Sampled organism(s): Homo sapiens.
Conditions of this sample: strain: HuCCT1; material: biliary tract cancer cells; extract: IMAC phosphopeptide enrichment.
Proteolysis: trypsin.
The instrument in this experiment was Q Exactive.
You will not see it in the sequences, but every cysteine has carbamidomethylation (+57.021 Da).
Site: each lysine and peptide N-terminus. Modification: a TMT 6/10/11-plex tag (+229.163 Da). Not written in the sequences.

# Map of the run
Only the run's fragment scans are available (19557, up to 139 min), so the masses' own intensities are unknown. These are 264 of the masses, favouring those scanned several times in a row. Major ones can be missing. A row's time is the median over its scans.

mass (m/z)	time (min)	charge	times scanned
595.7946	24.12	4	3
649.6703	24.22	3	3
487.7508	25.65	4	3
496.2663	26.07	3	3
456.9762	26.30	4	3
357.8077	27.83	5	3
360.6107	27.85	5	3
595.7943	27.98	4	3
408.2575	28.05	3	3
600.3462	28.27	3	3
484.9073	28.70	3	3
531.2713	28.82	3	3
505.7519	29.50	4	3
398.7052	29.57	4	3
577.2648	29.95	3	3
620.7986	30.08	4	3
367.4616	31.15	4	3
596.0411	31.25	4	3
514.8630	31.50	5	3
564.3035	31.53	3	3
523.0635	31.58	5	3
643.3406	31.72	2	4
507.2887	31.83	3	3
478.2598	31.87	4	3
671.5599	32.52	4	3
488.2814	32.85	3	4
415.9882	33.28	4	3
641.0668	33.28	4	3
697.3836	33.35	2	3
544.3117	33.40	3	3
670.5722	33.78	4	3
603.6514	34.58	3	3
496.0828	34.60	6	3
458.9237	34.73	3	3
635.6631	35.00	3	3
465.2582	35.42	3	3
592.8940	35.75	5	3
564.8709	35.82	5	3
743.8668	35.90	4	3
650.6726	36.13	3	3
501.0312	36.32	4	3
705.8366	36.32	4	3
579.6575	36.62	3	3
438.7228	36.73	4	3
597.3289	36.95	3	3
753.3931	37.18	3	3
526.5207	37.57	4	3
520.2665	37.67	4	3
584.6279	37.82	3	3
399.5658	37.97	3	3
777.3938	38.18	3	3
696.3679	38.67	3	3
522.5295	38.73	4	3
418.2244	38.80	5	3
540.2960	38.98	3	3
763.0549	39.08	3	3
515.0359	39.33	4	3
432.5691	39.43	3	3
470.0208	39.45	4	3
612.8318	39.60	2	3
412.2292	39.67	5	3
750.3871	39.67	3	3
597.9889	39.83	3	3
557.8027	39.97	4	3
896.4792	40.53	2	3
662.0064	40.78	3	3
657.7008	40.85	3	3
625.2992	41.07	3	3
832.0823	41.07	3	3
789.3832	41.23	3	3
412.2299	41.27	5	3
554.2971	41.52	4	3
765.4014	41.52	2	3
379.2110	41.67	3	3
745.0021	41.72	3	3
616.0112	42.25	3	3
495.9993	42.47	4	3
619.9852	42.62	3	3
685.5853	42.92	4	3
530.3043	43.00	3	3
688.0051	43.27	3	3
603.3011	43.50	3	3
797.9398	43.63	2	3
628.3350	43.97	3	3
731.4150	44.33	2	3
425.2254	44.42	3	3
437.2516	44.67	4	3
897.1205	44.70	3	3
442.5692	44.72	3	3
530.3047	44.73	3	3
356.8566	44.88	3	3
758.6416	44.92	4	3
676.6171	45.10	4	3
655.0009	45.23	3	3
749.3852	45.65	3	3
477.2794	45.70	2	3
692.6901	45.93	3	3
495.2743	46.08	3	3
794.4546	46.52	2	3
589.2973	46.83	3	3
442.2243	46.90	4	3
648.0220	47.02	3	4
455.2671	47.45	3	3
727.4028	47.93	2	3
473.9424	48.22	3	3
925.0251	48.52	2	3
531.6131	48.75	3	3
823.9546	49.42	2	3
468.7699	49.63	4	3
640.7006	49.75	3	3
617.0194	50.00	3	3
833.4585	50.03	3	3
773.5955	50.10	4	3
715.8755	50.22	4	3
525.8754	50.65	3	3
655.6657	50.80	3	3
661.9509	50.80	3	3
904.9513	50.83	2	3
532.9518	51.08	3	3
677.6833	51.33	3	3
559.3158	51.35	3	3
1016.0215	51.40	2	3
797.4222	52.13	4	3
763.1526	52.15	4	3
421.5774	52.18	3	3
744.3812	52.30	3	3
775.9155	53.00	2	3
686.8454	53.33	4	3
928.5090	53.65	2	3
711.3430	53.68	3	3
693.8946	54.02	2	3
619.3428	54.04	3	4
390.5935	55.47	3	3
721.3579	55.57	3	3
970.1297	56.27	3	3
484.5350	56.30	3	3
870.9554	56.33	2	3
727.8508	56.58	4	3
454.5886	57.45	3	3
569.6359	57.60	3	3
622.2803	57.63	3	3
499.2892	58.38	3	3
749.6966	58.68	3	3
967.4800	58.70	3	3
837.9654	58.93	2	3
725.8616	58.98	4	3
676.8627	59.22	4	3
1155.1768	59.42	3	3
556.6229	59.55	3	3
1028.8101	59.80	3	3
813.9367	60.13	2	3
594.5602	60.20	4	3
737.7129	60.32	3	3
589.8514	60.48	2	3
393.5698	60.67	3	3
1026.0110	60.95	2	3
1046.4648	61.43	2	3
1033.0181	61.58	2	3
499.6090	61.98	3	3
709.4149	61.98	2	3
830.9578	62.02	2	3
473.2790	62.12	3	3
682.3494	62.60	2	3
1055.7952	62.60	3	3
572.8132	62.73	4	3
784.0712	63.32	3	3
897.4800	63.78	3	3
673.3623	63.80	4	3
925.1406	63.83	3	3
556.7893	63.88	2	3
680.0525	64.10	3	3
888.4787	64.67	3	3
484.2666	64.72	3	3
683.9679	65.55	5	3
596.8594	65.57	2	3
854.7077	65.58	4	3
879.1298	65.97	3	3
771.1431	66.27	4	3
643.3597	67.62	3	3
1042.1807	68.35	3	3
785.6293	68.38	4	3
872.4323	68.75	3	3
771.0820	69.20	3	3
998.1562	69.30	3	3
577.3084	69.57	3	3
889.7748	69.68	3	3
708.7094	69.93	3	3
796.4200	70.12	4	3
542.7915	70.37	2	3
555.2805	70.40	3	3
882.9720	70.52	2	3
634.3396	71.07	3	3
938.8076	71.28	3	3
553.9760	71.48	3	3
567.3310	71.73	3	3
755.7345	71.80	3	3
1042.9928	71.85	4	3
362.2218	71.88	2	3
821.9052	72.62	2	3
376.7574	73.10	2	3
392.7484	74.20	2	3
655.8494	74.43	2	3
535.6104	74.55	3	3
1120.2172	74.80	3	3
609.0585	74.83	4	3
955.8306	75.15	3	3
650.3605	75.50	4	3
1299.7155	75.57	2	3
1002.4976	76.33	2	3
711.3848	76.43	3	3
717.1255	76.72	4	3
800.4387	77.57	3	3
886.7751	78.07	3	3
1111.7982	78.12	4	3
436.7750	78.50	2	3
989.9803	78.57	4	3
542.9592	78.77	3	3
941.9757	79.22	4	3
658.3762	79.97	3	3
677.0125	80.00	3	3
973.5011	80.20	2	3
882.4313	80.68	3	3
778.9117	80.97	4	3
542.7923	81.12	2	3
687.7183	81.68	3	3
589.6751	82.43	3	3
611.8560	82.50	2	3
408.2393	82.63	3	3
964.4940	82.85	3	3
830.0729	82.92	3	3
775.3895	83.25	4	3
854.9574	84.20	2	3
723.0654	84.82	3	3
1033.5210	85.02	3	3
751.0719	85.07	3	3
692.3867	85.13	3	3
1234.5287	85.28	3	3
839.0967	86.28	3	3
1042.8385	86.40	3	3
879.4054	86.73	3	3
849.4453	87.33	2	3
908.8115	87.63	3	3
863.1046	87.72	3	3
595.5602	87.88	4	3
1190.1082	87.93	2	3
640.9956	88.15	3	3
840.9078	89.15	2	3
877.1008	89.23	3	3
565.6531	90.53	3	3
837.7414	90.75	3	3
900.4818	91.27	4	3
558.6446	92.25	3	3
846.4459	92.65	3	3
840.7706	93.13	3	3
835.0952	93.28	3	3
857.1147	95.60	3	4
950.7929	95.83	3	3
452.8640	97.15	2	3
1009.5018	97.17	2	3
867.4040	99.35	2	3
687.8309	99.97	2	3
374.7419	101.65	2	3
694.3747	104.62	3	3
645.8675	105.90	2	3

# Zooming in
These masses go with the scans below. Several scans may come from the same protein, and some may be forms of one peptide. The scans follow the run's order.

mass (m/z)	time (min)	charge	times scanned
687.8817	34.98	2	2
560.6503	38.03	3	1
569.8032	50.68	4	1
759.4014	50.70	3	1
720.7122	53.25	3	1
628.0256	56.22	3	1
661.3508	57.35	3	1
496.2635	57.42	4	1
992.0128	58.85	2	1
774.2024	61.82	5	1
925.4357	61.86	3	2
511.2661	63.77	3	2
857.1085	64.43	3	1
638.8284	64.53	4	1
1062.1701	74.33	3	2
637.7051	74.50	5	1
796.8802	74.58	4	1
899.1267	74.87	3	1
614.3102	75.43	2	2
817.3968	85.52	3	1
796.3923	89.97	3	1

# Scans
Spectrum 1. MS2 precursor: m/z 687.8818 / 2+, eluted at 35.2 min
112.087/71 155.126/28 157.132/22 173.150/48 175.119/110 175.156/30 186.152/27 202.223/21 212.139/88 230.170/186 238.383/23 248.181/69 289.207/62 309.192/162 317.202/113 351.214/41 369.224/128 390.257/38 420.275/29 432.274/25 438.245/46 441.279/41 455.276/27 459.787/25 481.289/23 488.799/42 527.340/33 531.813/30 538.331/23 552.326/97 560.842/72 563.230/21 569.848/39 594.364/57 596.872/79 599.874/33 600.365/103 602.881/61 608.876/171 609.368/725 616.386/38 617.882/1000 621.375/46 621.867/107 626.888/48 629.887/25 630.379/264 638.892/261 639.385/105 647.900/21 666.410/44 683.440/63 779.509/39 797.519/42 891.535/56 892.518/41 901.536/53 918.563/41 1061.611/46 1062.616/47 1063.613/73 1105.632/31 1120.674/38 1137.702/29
Peak annotations:
175.12: y1 +R
369.22: y3 +PP
317.20: b1 +S
527.34: b3 +PL
683.44: b4 +R
420.28: b5++ +R
351.21: y3-H2O
438.25: y4-H3PO4
432.27: y7-H3PO4++
666.41: b4-NH3
289.21: a1
638.89: parent-H3PO4++
112.09: immonium R-NH3
230.17: whole tag
Proposed peptides:
1. SPLRRS(+79.97)PPR 99%
Source protein: RNA-binding protein 14 (RBM14, Q96PK6)

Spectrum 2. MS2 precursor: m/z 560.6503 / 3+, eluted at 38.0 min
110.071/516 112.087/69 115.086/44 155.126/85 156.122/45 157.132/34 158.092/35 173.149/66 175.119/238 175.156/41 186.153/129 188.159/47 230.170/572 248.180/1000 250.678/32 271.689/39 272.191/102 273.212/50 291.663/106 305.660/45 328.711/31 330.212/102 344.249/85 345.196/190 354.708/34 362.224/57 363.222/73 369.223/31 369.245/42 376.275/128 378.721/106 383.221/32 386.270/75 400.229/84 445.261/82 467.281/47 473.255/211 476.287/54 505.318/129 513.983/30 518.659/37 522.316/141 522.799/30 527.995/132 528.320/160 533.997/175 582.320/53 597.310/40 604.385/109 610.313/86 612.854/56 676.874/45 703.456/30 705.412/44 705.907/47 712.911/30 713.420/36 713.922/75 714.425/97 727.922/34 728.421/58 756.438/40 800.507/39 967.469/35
Peak annotations:
376.28: y1 +K
505.32: y2 +E
604.39: y3 +V
703.46: y4 +V
800.51: y5 +P
386.27: b1 +R
271.69: b2++ +R
328.71: b3++ +N
363.22: b4-H3PO4++
528.00: parent-H3PO4+++
112.09: immonium R-NH3
230.17: whole tag
Proposed peptides:
1. RRNS(+79.97)GPVVEK 90%
Source protein: Interstitial collagenase (MMP1, P03956)

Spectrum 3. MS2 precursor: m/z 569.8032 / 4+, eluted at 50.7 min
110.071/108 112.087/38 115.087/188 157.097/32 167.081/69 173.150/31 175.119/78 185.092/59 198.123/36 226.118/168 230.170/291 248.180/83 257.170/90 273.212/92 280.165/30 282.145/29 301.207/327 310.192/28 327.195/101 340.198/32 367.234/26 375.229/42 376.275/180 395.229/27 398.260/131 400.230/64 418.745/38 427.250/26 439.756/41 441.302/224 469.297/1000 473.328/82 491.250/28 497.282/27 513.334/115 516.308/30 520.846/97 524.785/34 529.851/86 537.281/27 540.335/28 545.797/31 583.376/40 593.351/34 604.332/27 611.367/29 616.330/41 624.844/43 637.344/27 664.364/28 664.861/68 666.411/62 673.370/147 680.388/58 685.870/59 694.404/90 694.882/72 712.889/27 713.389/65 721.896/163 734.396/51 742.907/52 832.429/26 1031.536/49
Peak annotations:
175.12: y1 +R
400.23: y3 +PQ
327.20: y5++ +PR
301.21: b1 +A
398.26: b2 +P
469.30: b3 +A
694.40: b5 +PQ
439.76: y7-H3PO4++
545.80: y9-H3PO4++
742.91: y13-H3PO4++
273.21: a1
441.30: a3
666.41: a5
157.10: internal-PS-CO
167.08: internal-PS-H2O
185.09: internal-PS
198.12: internal-PQ-CO
226.12: internal-PQ
282.15: internal-PPS
395.23: internal-PPSL
112.09: immonium R-NH3
230.17: whole tag
Proposed peptides:
1. APAPQPPSLPDRS(+79.97)PRPQR 99%
Source protein: Isoform 2 of Synaptopodin (SYNPO, Q8N3V7-2) (or a close relative)

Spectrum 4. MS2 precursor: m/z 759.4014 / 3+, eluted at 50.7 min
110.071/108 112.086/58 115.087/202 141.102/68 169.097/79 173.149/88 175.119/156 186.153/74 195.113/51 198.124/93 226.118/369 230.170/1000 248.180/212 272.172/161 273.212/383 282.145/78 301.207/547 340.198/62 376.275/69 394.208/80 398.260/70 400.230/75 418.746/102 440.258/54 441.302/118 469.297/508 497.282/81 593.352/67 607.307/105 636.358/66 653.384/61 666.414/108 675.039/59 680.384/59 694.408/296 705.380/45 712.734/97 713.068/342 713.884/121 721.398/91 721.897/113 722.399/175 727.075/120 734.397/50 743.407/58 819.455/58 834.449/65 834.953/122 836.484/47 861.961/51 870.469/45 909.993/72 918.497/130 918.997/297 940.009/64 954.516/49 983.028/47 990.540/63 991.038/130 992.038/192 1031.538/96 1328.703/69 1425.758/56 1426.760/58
Same neutral mass as scan 3, at another charge and at about the same time. Shared peaks include that scan's b1, b2, b3, b5, y1 and y3.
Peak annotations:
175.12: y1 +R
400.23: y3 +PQ
653.38: y5 +PR
301.21: b1 +A
398.26: b2 +P
469.30: b3 +A
694.41: b5 +PQ
636.36: y5-NH3
722.40: y6-H3PO4
273.21: a1
441.30: a3
666.41: a5
282.15: internal-PPS
394.21: internal-PAPQ
607.31: internal-PPSLPD
112.09: immonium R-NH3
230.17: whole tag
Proposed peptides:
1. APAPQPPSLPDRS(+79.97)PRPQR 85%
2. none of these 15%
Source protein: Isoform 2 of Synaptopodin (SYNPO, Q8N3V7-2) (or a close relative)

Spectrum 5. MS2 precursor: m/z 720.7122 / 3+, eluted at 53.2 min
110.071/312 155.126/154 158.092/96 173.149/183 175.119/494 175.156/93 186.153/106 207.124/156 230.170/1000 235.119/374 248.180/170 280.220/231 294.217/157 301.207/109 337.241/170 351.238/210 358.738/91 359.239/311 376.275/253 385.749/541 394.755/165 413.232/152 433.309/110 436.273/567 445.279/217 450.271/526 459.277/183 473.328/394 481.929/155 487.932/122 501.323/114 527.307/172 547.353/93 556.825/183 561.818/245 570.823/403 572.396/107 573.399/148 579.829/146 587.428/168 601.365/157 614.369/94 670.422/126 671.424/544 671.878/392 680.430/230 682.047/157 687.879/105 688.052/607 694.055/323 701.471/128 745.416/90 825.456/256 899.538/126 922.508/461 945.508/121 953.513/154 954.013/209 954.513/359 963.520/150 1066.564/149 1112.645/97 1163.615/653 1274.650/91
Peak annotations:
175.12: y1 +R
359.24: y3 +AL
601.37: y5 +LE
825.46: y7 +HS
413.23: y7++
922.51: y8 +P
1066.56: y10 +GS
1163.62: y11 +P
587.43: b1 +K
294.22: b1++
701.47: b2 +N
351.24: b2++
158.09: y1-NH3
1274.65: y12-H2O
385.75: b3-H3PO4++
899.54: b4-H3PO4
450.27: b4-H3PO4++
527.31: b6-H3PO4++
570.82: b7-H3PO4++
687.88: b9-H3PO4++
688.05: parent-H3PO4+++
207.12: internal-PH-CO
235.12: internal-PH
110.07: immonium H
230.17: whole tag
Proposed peptides:
1. KNS(+79.97)EPGSPHSLEALR 99%
Source protein: Isoform 2 of Long-chain-fatty-acid--CoA ligase 5 (ACSL5, Q9ULC5-3)

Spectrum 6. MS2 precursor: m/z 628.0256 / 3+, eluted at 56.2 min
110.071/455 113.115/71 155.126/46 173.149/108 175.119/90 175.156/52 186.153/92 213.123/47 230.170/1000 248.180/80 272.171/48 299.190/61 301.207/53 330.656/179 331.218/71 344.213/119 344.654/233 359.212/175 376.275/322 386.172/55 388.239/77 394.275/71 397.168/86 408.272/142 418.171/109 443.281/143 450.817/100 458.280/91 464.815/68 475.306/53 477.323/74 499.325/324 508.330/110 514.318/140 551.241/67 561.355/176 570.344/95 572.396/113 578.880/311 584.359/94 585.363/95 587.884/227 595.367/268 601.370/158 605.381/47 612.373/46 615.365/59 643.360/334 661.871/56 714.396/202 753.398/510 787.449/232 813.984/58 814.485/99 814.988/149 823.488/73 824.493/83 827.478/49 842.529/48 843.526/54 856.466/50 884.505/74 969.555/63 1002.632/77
Peak annotations:
376.28: y1 +K
561.36: y3 +GQ
787.45: y5 +PE
359.21: b1 +E
458.28: b2 +V
408.27: b3++ +K
464.82: b4++ +L
856.47: y6-H3PO4
969.56: y7-H3PO4
499.33: b5-H3PO4++
612.37: b7-H3PO4++
331.22: a1
595.37: parent-H3PO4+++
230.17: whole tag
Proposed peptides:
1. EVKLS(+79.97)PEGQK 99%
Source protein: Tripartite motif-containing protein 5 (TRIM5, Q9C035)

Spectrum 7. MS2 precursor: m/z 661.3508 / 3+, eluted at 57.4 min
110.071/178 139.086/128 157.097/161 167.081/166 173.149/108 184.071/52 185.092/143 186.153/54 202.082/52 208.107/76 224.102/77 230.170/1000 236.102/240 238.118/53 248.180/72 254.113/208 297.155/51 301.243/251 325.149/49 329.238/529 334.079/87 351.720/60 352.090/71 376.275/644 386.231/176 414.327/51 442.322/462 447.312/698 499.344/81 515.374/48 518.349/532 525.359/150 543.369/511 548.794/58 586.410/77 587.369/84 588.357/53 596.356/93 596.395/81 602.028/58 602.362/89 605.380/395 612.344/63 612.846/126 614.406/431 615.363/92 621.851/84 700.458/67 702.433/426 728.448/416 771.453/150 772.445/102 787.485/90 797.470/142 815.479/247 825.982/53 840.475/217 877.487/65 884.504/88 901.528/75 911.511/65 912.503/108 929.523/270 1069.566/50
Peak annotations:
376.28: y1 +K
447.31: y2 +A
518.35: y3 +A
605.38: y4 +S
702.43: y5 +P
351.72: y5++
329.24: b1 +V
442.32: b2 +L
543.37: b3 +T
614.41: b4 +A
728.45: b5 +N
815.48: b6 +S
929.52: b7 +N
587.37: y4-H2O
588.36: y4-NH3
771.45: y6-H3PO4
386.23: y6-H3PO4++
525.36: b3-H2O
596.40: b4-H2O
797.47: b6-H2O
911.51: b7-H2O
912.50: b7-NH3
301.24: a1
414.33: a2
515.37: a3
586.41: a4
700.46: a5
787.49: a6
901.53: a7
157.10: internal-PS-CO
167.08: internal-PS-H2O
184.07: internal-NS-H2O
185.09: internal-PS
202.08: internal-NS
334.08: internal-PSS(+79.97)-H2O
352.09: internal-PSS(+79.97)
230.17: whole tag
Proposed peptides:
1. VLTANSNPSS(+79.97)PSAAK 95%
Source protein: MRG/MORF4L-binding protein (MRGBP, Q9NV56)

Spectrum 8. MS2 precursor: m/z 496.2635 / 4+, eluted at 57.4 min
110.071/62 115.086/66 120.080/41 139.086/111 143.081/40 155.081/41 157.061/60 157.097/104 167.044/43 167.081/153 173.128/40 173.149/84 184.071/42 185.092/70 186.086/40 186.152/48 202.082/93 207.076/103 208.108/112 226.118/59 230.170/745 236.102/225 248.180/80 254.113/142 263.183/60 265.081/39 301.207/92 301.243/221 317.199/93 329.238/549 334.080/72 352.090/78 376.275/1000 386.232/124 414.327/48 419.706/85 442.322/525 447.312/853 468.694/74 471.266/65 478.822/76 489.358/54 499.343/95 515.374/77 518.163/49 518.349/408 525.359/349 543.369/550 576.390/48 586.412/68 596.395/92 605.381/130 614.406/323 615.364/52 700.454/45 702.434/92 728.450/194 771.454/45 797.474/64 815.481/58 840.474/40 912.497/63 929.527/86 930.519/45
The same neutral mass as scan 7, at another charge and at about the same time. The peaks in common include scan 7's b5, b6, b7, y1, y2, y3, y4 and y5.
Peak annotations:
376.28: y1 +K
447.31: y2 +A
518.35: y3 +A
605.38: y4 +S
702.43: y5 +P
329.24: b1 +V
442.32: b2 +L
543.37: b3 +T
614.41: b4 +A
728.45: b5 +N
815.48: b6 +S
929.53: b7 +N
771.45: y6-H3PO4
386.23: y6-H3PO4++
525.36: b3-H2O
596.40: b4-H2O
797.47: b6-H2O
912.50: b7-NH3
301.24: a1
414.33: a2
515.37: a3
586.41: a4
700.45: a5
115.09: internal-AA-CO
143.08: internal-AA
157.10: internal-PS-CO
167.08: internal-PS-H2O
184.07: internal-NS-H2O
185.09: internal-PS
186.09: internal-AN
202.08: internal-NS
334.08: internal-PSS(+79.97)-H2O
352.09: internal-PSS(+79.97)
230.17: whole tag
Proposed peptides:
1. VLTANSNPSS(+79.97)PSAAK 95%
Source protein: MRG/MORF4L-binding protein (MRGBP, Q9NV56)

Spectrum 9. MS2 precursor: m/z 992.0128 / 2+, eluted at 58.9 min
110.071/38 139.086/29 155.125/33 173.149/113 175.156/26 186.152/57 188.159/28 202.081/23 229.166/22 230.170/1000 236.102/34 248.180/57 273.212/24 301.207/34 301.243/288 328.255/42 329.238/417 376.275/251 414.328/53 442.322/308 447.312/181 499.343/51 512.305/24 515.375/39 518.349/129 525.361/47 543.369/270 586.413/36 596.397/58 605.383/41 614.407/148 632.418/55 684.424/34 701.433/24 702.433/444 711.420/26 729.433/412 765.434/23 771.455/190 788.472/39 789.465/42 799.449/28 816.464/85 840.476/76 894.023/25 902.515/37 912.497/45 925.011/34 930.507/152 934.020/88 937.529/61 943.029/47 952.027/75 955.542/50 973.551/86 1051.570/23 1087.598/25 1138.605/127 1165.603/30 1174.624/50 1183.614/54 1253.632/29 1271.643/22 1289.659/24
Compared with scan 7, this peptide measures about 0.98 Da heavier. Shared peaks include scan 7's b2, b3, b4, y1, y2, y3, y4 and y5. Moved by the same mass: scan 7's b5 to 729.43.
Peak annotations:
376.28: y1 +K
447.31: y2 +A
518.35: y3 +A
605.38: y4 +S
702.43: y5 +P
789.47: y6 +S
973.55: y8 +PS
1087.60: y9 +N
329.24: b1 +V
442.32: b2 +L
543.37: b3 +T
614.41: b4 +A
729.43: b5 +N(+0.98)
684.42: y5-H2O
771.46: y6-H2O
955.54: y8-H2O
1271.64: y11-H3PO4
525.36: b3-H2O
596.40: b4-H2O
711.42: b5-H2O
912.50: b7-H3PO4
1183.61: b10-H3PO4
301.24: a1
414.33: a2
515.38: a3
586.41: a4
701.43: a5
943.03: parent-H3PO4++
230.17: whole tag
Proposed peptides:
1. VLTAN(+0.98)S(+79.97)NPSSPSAAK 90%
Source protein: MRG/MORF4L-binding protein (MRGBP, Q9NV56)

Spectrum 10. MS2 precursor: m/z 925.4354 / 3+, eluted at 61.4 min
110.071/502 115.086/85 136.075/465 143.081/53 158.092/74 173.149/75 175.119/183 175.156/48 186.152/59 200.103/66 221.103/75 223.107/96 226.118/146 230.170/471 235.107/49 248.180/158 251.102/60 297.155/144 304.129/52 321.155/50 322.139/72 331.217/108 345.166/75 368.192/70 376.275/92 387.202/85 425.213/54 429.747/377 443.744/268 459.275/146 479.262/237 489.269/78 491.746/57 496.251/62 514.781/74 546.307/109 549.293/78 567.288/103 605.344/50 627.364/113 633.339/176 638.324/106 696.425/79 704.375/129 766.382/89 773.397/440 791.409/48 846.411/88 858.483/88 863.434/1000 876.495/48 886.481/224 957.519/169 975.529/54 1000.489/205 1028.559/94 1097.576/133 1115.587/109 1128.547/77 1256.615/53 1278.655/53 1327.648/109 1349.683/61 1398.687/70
Peak annotations:
175.12: y1 +R
425.21: y3 +SY
496.25: y4 +A
567.29: y5 +A
638.32: y6 +A
766.38: y7 +Q
863.43: y8 +P
1000.49: y9 +H
1128.55: y10 +Q
1256.62: y11 +Q
1327.65: y12 +A
1398.69: y13 +A
331.22: b1 +T
459.28: b2 +Q
546.31: b3 +S
633.34: b4 +S
704.38: b5 +A
158.09: y1-NH3
321.16: y2-NH3
846.41: y8-NH3
491.75: y9-H2O++
773.40: b6-H3PO4
886.48: b7-H3PO4
957.52: b8-H3PO4
1028.56: b9-H3PO4
1115.59: b10-H3PO4
1278.66: b11-H3PO4
1349.68: b12-H3PO4
605.34: a4
115.09: internal-AA-CO
143.08: internal-AA
200.10: internal-AQ
223.11: internal-SY-CO
226.12: internal-PQ
235.11: internal-YA
251.10: internal-SY
297.16: internal-PQA
304.13: internal-ASY-H2O
322.14: internal-ASY
368.19: internal-PQAA
110.07: immonium H
136.08: immonium Y
230.17: whole tag
Proposed peptides:
1. TQSSAS(+79.97)LAASYAAQQHPQAAASYR 90%
Source protein: RNA-binding protein 14 (RBM14, Q96PK6)

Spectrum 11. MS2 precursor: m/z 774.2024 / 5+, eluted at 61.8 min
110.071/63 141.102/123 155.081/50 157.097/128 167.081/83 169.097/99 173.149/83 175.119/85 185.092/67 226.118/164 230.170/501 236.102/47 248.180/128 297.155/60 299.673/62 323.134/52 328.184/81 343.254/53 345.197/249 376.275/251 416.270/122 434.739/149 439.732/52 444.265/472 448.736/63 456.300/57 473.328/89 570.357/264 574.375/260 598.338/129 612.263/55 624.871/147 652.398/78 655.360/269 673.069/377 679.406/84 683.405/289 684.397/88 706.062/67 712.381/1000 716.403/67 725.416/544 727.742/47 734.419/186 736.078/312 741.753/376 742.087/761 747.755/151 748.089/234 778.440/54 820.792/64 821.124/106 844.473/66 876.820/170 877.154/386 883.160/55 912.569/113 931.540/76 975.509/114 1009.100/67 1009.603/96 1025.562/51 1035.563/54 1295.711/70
Peak annotations:
376.28: y1 +K
574.38: y3 +PT
912.57: y6 +PQI
570.36: y8++ +AR
683.41: y10++ +PE
345.20: b1 +D
444.27: b2 +V
598.34: b4 +PG
655.36: b5 +G
712.38: b6 +G
1009.10: y15-H3PO4++
416.27: a2
226.12: internal-PAG
297.16: internal-APAG
230.17: whole tag
1009.60: y15-H3PO4++ M+1
Proposed peptides:
1. DVPGGGPSSSAPAGAEADGPKAS(+79.97)PEARPQIPTK 65%
2. DVPGGGPSS(+79.97)SAPAGAEADGPKASPEARPQIPTK 10%
3. DVPGGGPSSS(+79.97)APAGAEADGPKASPEARPQIPTK 5%
4. DVPGGGPS(+79.97)SSAPAGAEADGPKASPEARPQIPTK 5%
The site of the modification is ambiguous.
Source protein: MICAL-like protein 1 (MICALL1, Q8N3F8)

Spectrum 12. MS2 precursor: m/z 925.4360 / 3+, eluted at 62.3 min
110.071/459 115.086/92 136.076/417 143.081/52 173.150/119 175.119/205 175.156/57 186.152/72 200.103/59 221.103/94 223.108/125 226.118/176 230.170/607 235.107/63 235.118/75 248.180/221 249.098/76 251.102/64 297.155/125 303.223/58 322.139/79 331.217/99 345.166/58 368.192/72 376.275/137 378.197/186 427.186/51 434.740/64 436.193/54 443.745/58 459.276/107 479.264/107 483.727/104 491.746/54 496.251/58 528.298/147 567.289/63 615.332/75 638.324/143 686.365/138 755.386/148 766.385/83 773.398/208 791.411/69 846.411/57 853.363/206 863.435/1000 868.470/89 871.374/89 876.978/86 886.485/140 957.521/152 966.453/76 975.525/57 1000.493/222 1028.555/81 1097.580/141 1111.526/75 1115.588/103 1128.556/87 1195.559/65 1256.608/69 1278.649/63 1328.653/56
Same precursor as scan 10. A modification may sit on another residue here, which would move the fragments between the two sites. Recurring here: that scan's y4, y5, y6, y7, y8, y9, y10 and y11.
Peak annotations:
175.12: y1 +R
496.25: y4 +ASY
567.29: y5 +A
638.32: y6 +A
766.39: y7 +Q
863.44: y8 +P
1000.49: y9 +H
1128.56: y10 +Q
1256.61: y11 +Q
331.22: b1 +T
459.28: b2 +Q
871.37: b6
846.41: y8-NH3
491.75: y9-H2O++
1111.53: y10-NH3
528.30: b3-H3PO4
615.33: b4-H3PO4
686.37: b5-H3PO4
773.40: b6-H3PO4
853.36: b6-H2O
886.49: b7-H3PO4
966.45: b7-H2O
957.52: b8-H3PO4
1028.56: b9-H3PO4
1115.59: b10-H3PO4
1195.56: b10-H2O
1278.65: b11-H3PO4
303.22: a1
115.09: internal-AA-CO
143.08: internal-AA
200.10: internal-AQ
223.11: internal-SY-CO
226.12: internal-PQ
235.11: internal-YA
235.12: internal-HP
251.10: internal-SY
297.16: internal-PQA
322.14: internal-ASY
368.19: internal-PQAA
110.07: immonium H
136.08: immonium Y
230.17: whole tag
Proposed peptides:
1. TQS(+79.97)SASLAASYAAQQHPQAAASYR 70%
2. TQSS(+79.97)ASLAASYAAQQHPQAAASYR 20%
The site of the modification is ambiguous.
Source protein: RNA-binding protein 14 (RBM14, Q96PK6)

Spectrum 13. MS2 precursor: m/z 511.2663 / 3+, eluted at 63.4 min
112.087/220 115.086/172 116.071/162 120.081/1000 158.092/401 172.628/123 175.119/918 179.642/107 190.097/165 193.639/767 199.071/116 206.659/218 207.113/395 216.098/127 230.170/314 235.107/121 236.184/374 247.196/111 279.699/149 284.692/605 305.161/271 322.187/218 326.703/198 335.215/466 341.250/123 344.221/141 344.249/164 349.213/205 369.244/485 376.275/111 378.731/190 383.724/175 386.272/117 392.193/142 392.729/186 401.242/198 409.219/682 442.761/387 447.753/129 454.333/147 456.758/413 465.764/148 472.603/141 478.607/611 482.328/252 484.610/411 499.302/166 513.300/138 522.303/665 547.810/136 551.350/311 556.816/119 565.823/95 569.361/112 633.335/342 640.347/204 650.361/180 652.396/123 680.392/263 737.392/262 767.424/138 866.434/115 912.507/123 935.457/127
Peak annotations:
175.12: y1 +R
322.19: y2 +F
409.22: y3 +S
522.30: y4 +L
650.36: y5 +Q
737.39: y6 +S
866.43: y7 +E
386.27: b1 +R
193.64: b1++
158.09: y1-NH3
305.16: y2-NH3
392.19: y3-NH3
633.34: y5-NH3
935.46: y8-H3PO4
482.33: b2-NH3
284.69: b3-H3PO4++
349.21: b4-H3PO4++
392.73: b5-H3PO4++
912.51: b6-H3PO4
456.76: b6-H3PO4++
513.30: b7-H3PO4++
556.82: b8-H3PO4++
478.61: parent-H3PO4+++
207.11: internal-SF-CO
216.10: internal-SQ
235.11: internal-SF
112.09: immonium R-NH3
120.08: immonium F
230.17: whole tag
Proposed peptides:
1. RLS(+79.97)ESQLSFR 99%
Source protein: RNA-binding protein 14 (RBM14, Q96PK6)

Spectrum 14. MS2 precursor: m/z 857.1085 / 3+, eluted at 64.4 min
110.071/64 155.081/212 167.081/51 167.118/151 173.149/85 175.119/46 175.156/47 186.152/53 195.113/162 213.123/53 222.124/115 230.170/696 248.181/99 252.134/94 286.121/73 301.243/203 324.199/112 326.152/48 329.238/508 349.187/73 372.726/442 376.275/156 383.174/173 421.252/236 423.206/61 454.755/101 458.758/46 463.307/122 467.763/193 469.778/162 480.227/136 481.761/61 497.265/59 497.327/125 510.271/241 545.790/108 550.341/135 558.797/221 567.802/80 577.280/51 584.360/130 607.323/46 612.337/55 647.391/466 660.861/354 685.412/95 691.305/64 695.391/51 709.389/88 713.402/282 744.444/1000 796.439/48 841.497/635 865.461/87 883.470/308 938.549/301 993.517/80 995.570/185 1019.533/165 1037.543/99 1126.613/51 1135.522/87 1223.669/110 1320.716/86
Peak annotations:
376.28: y1 +K
463.31: y2 +S
550.34: y3 +S
647.39: y4 +P
324.20: y4++
744.44: y5 +P
372.73: y5++
841.50: y6 +P
421.25: y6++
938.55: y7 +P
469.78: y7++
995.57: y8 +G
1126.61: y9 +M
1223.67: y10 +P
612.34: y10++
1320.72: y11 +P
660.86: y11++
329.24: b1 +V
497.33: b3 +PA
584.36: b4 +S
713.40: b5 +E
1135.52: b9
695.39: b5-H2O
796.44: b6-H2O
883.47: b7-H3PO4
1037.54: b9-H3PO4
301.24: a1
685.41: a5
155.08: internal-PG
167.12: internal-PP-CO
195.11: internal-PP
252.13: internal-GPP
286.12: internal-PMG
326.15: internal-PPM
349.19: internal-GPPP
383.17: internal-PPMG
480.23: internal-PPMGP
577.28: internal-PPMGPP
230.17: whole tag
Proposed peptides:
1. VPASETS(+79.97)PGP(+15.99)PPMGPPPPSSK picked at isotope +1 45%
2. VPASETS(+79.97)P(+15.99)GPPPMGPPPPSSK picked at isotope +1 30%
3. VPASETS(+79.97)PGPPPM(+15.99)GPPPPSSK picked at isotope +1 15%
4. VPASET(+79.97)SPGPPPM(+15.99)GPPPPSSK picked at isotope +1 5%
The site of the modification is ambiguous.
Source protein: Steroid receptor RNA activator 1 (SRA1, Q9HD15)

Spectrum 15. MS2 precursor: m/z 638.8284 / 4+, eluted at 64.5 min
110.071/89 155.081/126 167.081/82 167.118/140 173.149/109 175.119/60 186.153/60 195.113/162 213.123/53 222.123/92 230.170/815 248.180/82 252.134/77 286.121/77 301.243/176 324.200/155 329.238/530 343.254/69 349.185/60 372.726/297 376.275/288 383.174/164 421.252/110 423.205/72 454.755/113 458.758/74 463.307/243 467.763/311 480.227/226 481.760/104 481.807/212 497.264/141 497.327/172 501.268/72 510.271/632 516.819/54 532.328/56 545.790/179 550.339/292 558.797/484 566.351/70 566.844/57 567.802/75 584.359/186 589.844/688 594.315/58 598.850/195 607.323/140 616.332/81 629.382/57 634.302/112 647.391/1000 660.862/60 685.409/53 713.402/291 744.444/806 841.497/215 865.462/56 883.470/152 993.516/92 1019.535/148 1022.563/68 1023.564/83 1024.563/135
Peak annotations:
376.28: y1 +K
463.31: y2 +S
550.34: y3 +S
647.39: y4 +P
324.20: y4++
744.44: y5 +P
372.73: y5++
841.50: y6 +P
421.25: y6++
660.86: y11++
329.24: b1 +V
497.33: b3 +PA
584.36: b4 +S
713.40: b5 +E
532.33: y3-H2O
629.38: y4-H2O
566.35: b4-H2O
883.47: b7-H3PO4
301.24: a1
685.41: a5
155.08: internal-PG
167.12: internal-PP-CO
195.11: internal-PP
252.13: internal-PGP
286.12: internal-PMG
349.19: internal-PGPP
383.17: internal-PPMG
423.21: internal-PPPM
480.23: internal-PPPMG
230.17: whole tag
Proposed peptides:
1. VPASETS(+79.97)PGPPPMGPPPPSSK 70%
2. VPASET(+79.97)SPGPPPMGPPPPSSK 25%
The site of the modification is ambiguous.
Source protein: Steroid receptor RNA activator 1 (SRA1, Q9HD15)

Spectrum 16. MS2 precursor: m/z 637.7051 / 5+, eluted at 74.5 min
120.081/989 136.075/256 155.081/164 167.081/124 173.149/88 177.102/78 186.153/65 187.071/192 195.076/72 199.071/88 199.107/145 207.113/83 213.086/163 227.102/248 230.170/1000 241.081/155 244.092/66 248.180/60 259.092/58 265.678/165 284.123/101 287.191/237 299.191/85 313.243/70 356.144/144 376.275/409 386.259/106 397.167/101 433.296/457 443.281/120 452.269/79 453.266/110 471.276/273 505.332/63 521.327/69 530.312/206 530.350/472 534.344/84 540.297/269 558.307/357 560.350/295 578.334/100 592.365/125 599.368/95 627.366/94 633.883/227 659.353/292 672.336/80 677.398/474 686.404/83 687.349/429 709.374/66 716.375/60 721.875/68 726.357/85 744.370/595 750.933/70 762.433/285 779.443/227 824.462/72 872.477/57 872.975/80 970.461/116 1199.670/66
Peak annotations:
376.28: y1 +K
433.30: y2 +G
530.35: y3 +P
265.68: y3++
287.19: b1 +G
471.28: b3 +PS
558.31: b4 +S
687.35: b5 +E
744.37: b6 +G
970.46: b8 +PE
599.37: y4-H3PO4
762.43: y5-H3PO4
560.35: y6-H3PO4++
633.88: y7-H3PO4++
677.40: y8-H3PO4++
750.93: y9-H3PO4++
779.44: y10-H3PO4++
872.48: y12-H3PO4++
453.27: b3-H2O
540.30: b4-H2O
726.36: b6-H2O
443.28: a3
530.31: a4
659.35: a5
716.38: a6
155.08: internal-GP
187.07: internal-EG
199.11: internal-PE-CO
227.10: internal-PE
241.08: internal-EE-H2O
244.09: internal-GEG
259.09: internal-EE
284.12: internal-EGP
356.14: internal-PEE
505.33: internal-FK
521.33: internal-KY
592.37: internal-SFK
120.08: immonium F
136.08: immonium Y
230.17: whole tag
872.98: y12-H3PO4++ M+1
Proposed peptides:
1. GPSSEGPEEEDGEGFSFKYS(+79.97)PGK 99%
Source protein: Matrix-remodeling-associated protein 7 (MXRA7, P84157)

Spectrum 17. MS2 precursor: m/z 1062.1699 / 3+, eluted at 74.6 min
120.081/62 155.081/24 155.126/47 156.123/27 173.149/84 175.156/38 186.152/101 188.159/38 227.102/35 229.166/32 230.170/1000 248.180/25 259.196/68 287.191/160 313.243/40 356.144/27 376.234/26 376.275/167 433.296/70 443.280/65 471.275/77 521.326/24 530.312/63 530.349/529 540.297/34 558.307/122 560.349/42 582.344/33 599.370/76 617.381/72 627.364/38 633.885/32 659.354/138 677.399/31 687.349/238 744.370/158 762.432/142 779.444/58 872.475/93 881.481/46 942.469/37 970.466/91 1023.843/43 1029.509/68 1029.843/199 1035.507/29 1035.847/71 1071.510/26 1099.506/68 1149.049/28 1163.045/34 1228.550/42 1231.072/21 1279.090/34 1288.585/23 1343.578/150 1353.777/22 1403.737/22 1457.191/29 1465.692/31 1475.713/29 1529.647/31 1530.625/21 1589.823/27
The same neutral mass as scan 16, at another charge and at about the same time. Shared peaks include that scan's b3, b4, b5, b6, b8, y1, y2 and y3.
Peak annotations:
376.28: y1 +K
433.30: y2 +G
530.35: y3 +P
287.19: b1 +G
471.28: b3 +PS
558.31: b4 +S
687.35: b5 +E
744.37: b6 +G
970.47: b8 +PE
1099.51: b9 +E
1228.55: b10 +E
1343.58: b11 +D
1529.65: b13 +GE
1163.05: b18++
599.37: y4-H3PO4
762.43: y5-H3PO4
560.35: y6-H3PO4++
633.89: y7-H3PO4++
1353.78: y8-H3PO4
677.40: y8-H3PO4++
779.44: y10-H3PO4++
872.48: y12-H3PO4++
540.30: b4-H2O
1279.09: b20-H3PO4++
259.20: a1
443.28: a3
530.31: a4
659.35: a5
942.47: a8
1071.51: a9
1029.51: parent-H3PO4+++
155.08: internal-GP
227.10: internal-PE
356.14: internal-PEE
521.33: internal-KY
120.08: immonium F
230.17: whole tag
1029.84: parent-H3PO4+++ M+1
Proposed peptides:
1. GPSSEGPEEEDGEGFSFKYS(+79.97)PGK 99%
Source protein: Matrix-remodeling-associated protein 7 (MXRA7, P84157)

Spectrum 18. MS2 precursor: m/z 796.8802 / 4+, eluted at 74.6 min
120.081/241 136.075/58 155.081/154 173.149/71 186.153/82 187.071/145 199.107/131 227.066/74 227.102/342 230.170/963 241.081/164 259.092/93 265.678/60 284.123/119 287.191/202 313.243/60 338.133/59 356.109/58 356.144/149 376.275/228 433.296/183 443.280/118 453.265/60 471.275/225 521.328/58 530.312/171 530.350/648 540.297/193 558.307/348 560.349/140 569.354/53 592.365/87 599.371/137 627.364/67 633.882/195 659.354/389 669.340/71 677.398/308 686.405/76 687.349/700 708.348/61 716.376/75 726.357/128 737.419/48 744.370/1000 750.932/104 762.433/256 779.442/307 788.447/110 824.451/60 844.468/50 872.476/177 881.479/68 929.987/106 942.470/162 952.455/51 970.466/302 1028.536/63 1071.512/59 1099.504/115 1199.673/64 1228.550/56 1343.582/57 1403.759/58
Same neutral mass as scan 16, in a different charge state and at about the same time. The peaks in common include scan 16's b4, b5, b6, b8, y1, y2, y3 and y3++.
Peak annotations:
376.28: y1 +K
433.30: y2 +G
530.35: y3 +P
265.68: y3++
287.19: b1 +G
471.28: b3 +PS
558.31: b4 +S
687.35: b5 +E
744.37: b6 +G
970.47: b8 +PE
1099.50: b9 +E
1228.55: b10 +E
1343.58: b11 +D
599.37: y4-H3PO4
762.43: y5-H3PO4
560.35: y6-H3PO4++
633.88: y7-H3PO4++
677.40: y8-H3PO4++
750.93: y9-H3PO4++
779.44: y10-H3PO4++
872.48: y12-H3PO4++
929.99: y13-H3PO4++
453.27: b3-H2O
540.30: b4-H2O
669.34: b5-H2O
726.36: b6-H2O
952.46: b8-H2O
443.28: a3
530.31: a4
659.35: a5
716.38: a6
942.47: a8
1071.51: a9
155.08: internal-GP
187.07: internal-EG
199.11: internal-PE-CO
227.10: internal-PE
241.08: internal-EE-H2O
259.09: internal-EE
284.12: internal-EGP
338.13: internal-PEE-H2O
356.14: internal-PEE
521.33: internal-KY
592.37: internal-SFK
120.08: immonium F
136.08: immonium Y
230.17: whole tag
Proposed peptides:
1. GPSSEGPEEEDGEGFSFKYS(+79.97)PGK 99%
Source protein: Matrix-remodeling-associated protein 7 (MXRA7, P84157)

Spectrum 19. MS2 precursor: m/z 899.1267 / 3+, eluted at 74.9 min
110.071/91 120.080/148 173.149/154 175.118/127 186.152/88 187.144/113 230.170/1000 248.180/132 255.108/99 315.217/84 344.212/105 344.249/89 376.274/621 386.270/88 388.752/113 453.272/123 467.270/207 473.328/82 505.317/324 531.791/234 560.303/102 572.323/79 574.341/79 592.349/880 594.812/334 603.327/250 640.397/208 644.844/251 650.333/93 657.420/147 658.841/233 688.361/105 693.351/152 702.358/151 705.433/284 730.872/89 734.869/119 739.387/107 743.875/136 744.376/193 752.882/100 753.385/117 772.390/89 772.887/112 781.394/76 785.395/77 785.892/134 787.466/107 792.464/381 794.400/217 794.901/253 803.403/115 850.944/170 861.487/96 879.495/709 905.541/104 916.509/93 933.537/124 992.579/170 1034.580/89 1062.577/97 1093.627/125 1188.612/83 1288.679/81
Peak annotations:
376.27: y1 +K
505.32: y2 +E
592.35: y3 +S
705.43: y4 +L
792.46: y5 +S
879.50: y6 +S
992.58: y7 +I
1093.63: y8 +T
386.27: b1 +R
657.42: b4 +SLA
933.54: b6 +FE
467.27: b6++
1062.58: b7 +E
531.79: b7++
560.30: b8++ +G
574.34: y3-H2O
344.21: y4-H2O++
861.49: y6-H2O
640.40: b4-NH3
787.47: b5-NH3
916.51: b6-NH3
1188.61: b9-H3PO4
594.81: b9-H3PO4++
658.84: b10-H3PO4++
702.36: b11-H3PO4++
752.88: b12-H3PO4++
803.40: b13-H3PO4++
905.54: a6
1034.58: a7
120.08: immonium F
230.17: whole tag
753.39: b12-H3PO4++ M+1
Proposed peptides:
1. RSLAFEEGS(+79.97)QSTTISSLSEK 98%
Source protein: Serine-protein kinase ATM (ATM, Q13315)

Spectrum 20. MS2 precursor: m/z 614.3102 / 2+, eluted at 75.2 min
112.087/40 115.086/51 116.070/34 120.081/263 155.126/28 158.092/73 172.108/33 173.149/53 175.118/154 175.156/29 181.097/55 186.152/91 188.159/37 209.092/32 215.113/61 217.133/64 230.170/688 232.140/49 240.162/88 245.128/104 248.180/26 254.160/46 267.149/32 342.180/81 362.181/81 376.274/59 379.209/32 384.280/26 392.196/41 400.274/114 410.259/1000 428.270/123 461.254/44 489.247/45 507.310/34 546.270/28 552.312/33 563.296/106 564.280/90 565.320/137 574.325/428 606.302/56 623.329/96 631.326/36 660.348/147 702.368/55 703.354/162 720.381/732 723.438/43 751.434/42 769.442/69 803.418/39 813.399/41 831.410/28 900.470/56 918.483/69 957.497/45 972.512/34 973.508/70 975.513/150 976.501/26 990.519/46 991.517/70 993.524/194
Peak annotations:
175.12: y1 +R
232.14: y2 +G
379.21: y3 +F
623.33: y5 +PF
720.38: y6 +P
158.09: y1-NH3
215.11: y2-NH3
362.18: y3-NH3
606.30: y5-NH3
703.35: y6-NH3
803.42: y7-H3PO4
410.26: b2-H3PO4
507.31: b3-H3PO4
751.43: b5-H3PO4
565.32: parent-H3PO4++
217.13: internal-PF-CO
245.13: internal-PF
342.18: internal-PPF
392.20: internal-PFF
489.25: internal-PPFF
546.27: internal-PPFFG
112.09: immonium R-NH3
120.08: immonium F
230.17: whole tag
Proposed peptides:
1. PT(+79.97)PPFFGR 99%
Source protein: RNA-binding protein 14 (RBM14, Q96PK6)

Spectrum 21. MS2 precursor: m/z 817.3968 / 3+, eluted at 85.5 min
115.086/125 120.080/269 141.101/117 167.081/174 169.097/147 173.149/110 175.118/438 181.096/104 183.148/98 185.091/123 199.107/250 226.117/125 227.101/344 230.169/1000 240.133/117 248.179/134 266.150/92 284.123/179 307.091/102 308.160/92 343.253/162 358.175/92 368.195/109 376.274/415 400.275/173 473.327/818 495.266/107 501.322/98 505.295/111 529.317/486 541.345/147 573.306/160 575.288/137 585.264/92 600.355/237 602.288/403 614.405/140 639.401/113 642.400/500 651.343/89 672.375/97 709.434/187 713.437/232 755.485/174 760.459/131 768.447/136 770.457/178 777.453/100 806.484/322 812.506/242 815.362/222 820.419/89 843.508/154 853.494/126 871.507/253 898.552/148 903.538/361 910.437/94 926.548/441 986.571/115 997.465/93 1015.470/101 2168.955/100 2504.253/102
Peak annotations:
175.12: y1 +R
602.29: y5
343.25: b1 +L
400.28: b2 +G
529.32: b3 +E
642.40: b4 +L
755.49: b5 +L
812.51: b6 +G
926.55: b7 +N
585.26: y5-NH3
815.36: y8-H3PO4
1015.47: y10-H3PO4
501.32: a3
614.41: a4
898.55: a7
284.12: internal-PEG
230.17: whole tag
Proposed peptides:
1. LGELLGNPEGQSLGSS(+79.97)PSQDR 75%
2. LGELLGNPEGQSLGS(+79.97)SPSQDR 25%
The site of the modification is ambiguous.
Source protein: Zinc finger protein 623 (ZNF623, O75123)

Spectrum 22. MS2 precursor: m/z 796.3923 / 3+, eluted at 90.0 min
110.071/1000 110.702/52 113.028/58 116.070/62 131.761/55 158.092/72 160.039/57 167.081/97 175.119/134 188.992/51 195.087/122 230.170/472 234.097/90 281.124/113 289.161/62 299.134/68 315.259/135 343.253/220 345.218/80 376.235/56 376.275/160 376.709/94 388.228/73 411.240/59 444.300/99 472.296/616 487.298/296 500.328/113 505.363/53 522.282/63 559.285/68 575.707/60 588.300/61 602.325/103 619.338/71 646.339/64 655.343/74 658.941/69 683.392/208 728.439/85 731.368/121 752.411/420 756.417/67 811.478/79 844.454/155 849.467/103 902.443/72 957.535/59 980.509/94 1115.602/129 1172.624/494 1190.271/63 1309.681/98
Peak annotations:
175.12: y1 +R
289.16: y3 +GG
388.23: y4 +V
487.30: y5 +V
602.33: y6 +D
731.37: y7 +E
844.45: y8 +L
957.54: y9 +L
1115.60: y11 +GT
1172.62: y12 +G
1309.68: y13 +H
655.34: y13++
343.25: b1 +L
472.30: b2 +E
683.39: b4 +PN
158.09: y1-NH3
646.34: y13-H2O++
752.41: b5-H3PO4
849.47: b6-H3PO4
980.51: b7-H3PO4
559.29: b8-H3PO4++
315.26: a1
444.30: a2
195.09: internal-HG
110.07: immonium H
230.17: whole tag
Proposed peptides:
1. LEPNS(+79.97)PMHGGTLLEDVVGGR 99%
Source protein: HAUS augmin-like complex subunit 6 (HAUS6, Q7Z4H7)

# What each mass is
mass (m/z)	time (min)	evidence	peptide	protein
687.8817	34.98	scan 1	SPLRRS(+79.97)PPR	RBM14
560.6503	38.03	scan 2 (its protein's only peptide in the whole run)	RRNS(+79.97)GPVVEK	MMP1 (rests on one peptide)
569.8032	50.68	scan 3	APAPQPPSLPDRS(+79.97)PRPQR	SYNPO (or a close relative)
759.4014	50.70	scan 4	APAPQPPSLPDRS(+79.97)PRPQR	SYNPO (or a close relative)
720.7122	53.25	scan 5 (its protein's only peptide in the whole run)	KNS(+79.97)EPGSPHSLEALR	ACSL5 (rests on one peptide)
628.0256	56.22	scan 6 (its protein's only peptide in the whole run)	EVKLS(+79.97)PEGQK	TRIM5 (rests on one peptide)
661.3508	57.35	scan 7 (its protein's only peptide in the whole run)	VLTANSNPSS(+79.97)PSAAK	MRGBP (rests on one peptide)
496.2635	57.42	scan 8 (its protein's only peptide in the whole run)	VLTANSNPSS(+79.97)PSAAK	MRGBP (rests on one peptide)
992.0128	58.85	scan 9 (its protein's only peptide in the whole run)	VLTAN(+0.98)S(+79.97)NPSSPSAAK	MRGBP (rests on one peptide)
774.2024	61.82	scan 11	DVPGGGPSSSAPAGAEADGPKAS(+79.97)PEARPQIPTK (site uncertain)	MICALL1
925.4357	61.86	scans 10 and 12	TQSSAS(+79.97)LAASYAAQQHPQAAASYR	RBM14
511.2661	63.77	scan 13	RLS(+79.97)ESQLSFR	RBM14
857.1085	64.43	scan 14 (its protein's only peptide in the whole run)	VPASETS(+79.97)PGP(+15.99)PPMGPPPPSSK picked at isotope +1 (site uncertain)	SRA1 (rests on one peptide)
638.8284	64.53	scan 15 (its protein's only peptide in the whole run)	VPASETS(+79.97)PGPPPMGPPPPSSK (site uncertain)	SRA1 (rests on one peptide)
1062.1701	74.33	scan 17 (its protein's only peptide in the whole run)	GPSSEGPEEEDGEGFSFKYS(+79.97)PGK	MXRA7 (rests on one peptide)
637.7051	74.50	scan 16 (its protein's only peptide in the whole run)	GPSSEGPEEEDGEGFSFKYS(+79.97)PGK	MXRA7 (rests on one peptide)
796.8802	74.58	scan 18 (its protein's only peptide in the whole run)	GPSSEGPEEEDGEGFSFKYS(+79.97)PGK	MXRA7 (rests on one peptide)
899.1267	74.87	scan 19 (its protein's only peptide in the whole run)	RSLAFEEGS(+79.97)QSTTISSLSEK	ATM (rests on one peptide)
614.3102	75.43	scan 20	PT(+79.97)PPFFGR	RBM14
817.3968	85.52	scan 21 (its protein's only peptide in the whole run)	LGELLGNPEGQSLGSS(+79.97)PSQDR (site uncertain)	ZNF623 (rests on one peptide)
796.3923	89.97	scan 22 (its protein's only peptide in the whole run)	LEPNS(+79.97)PMHGGTLLEDVVGGR	HAUS6 (rests on one peptide)

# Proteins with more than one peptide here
- Scans 1, 10, 12, 13 and 20: 4 peptides of RNA-binding protein 14 (RBM14, Q96PK6). These scans cover residues 205-212, 215-223, 518-541 and 616-625 of its 669 residues.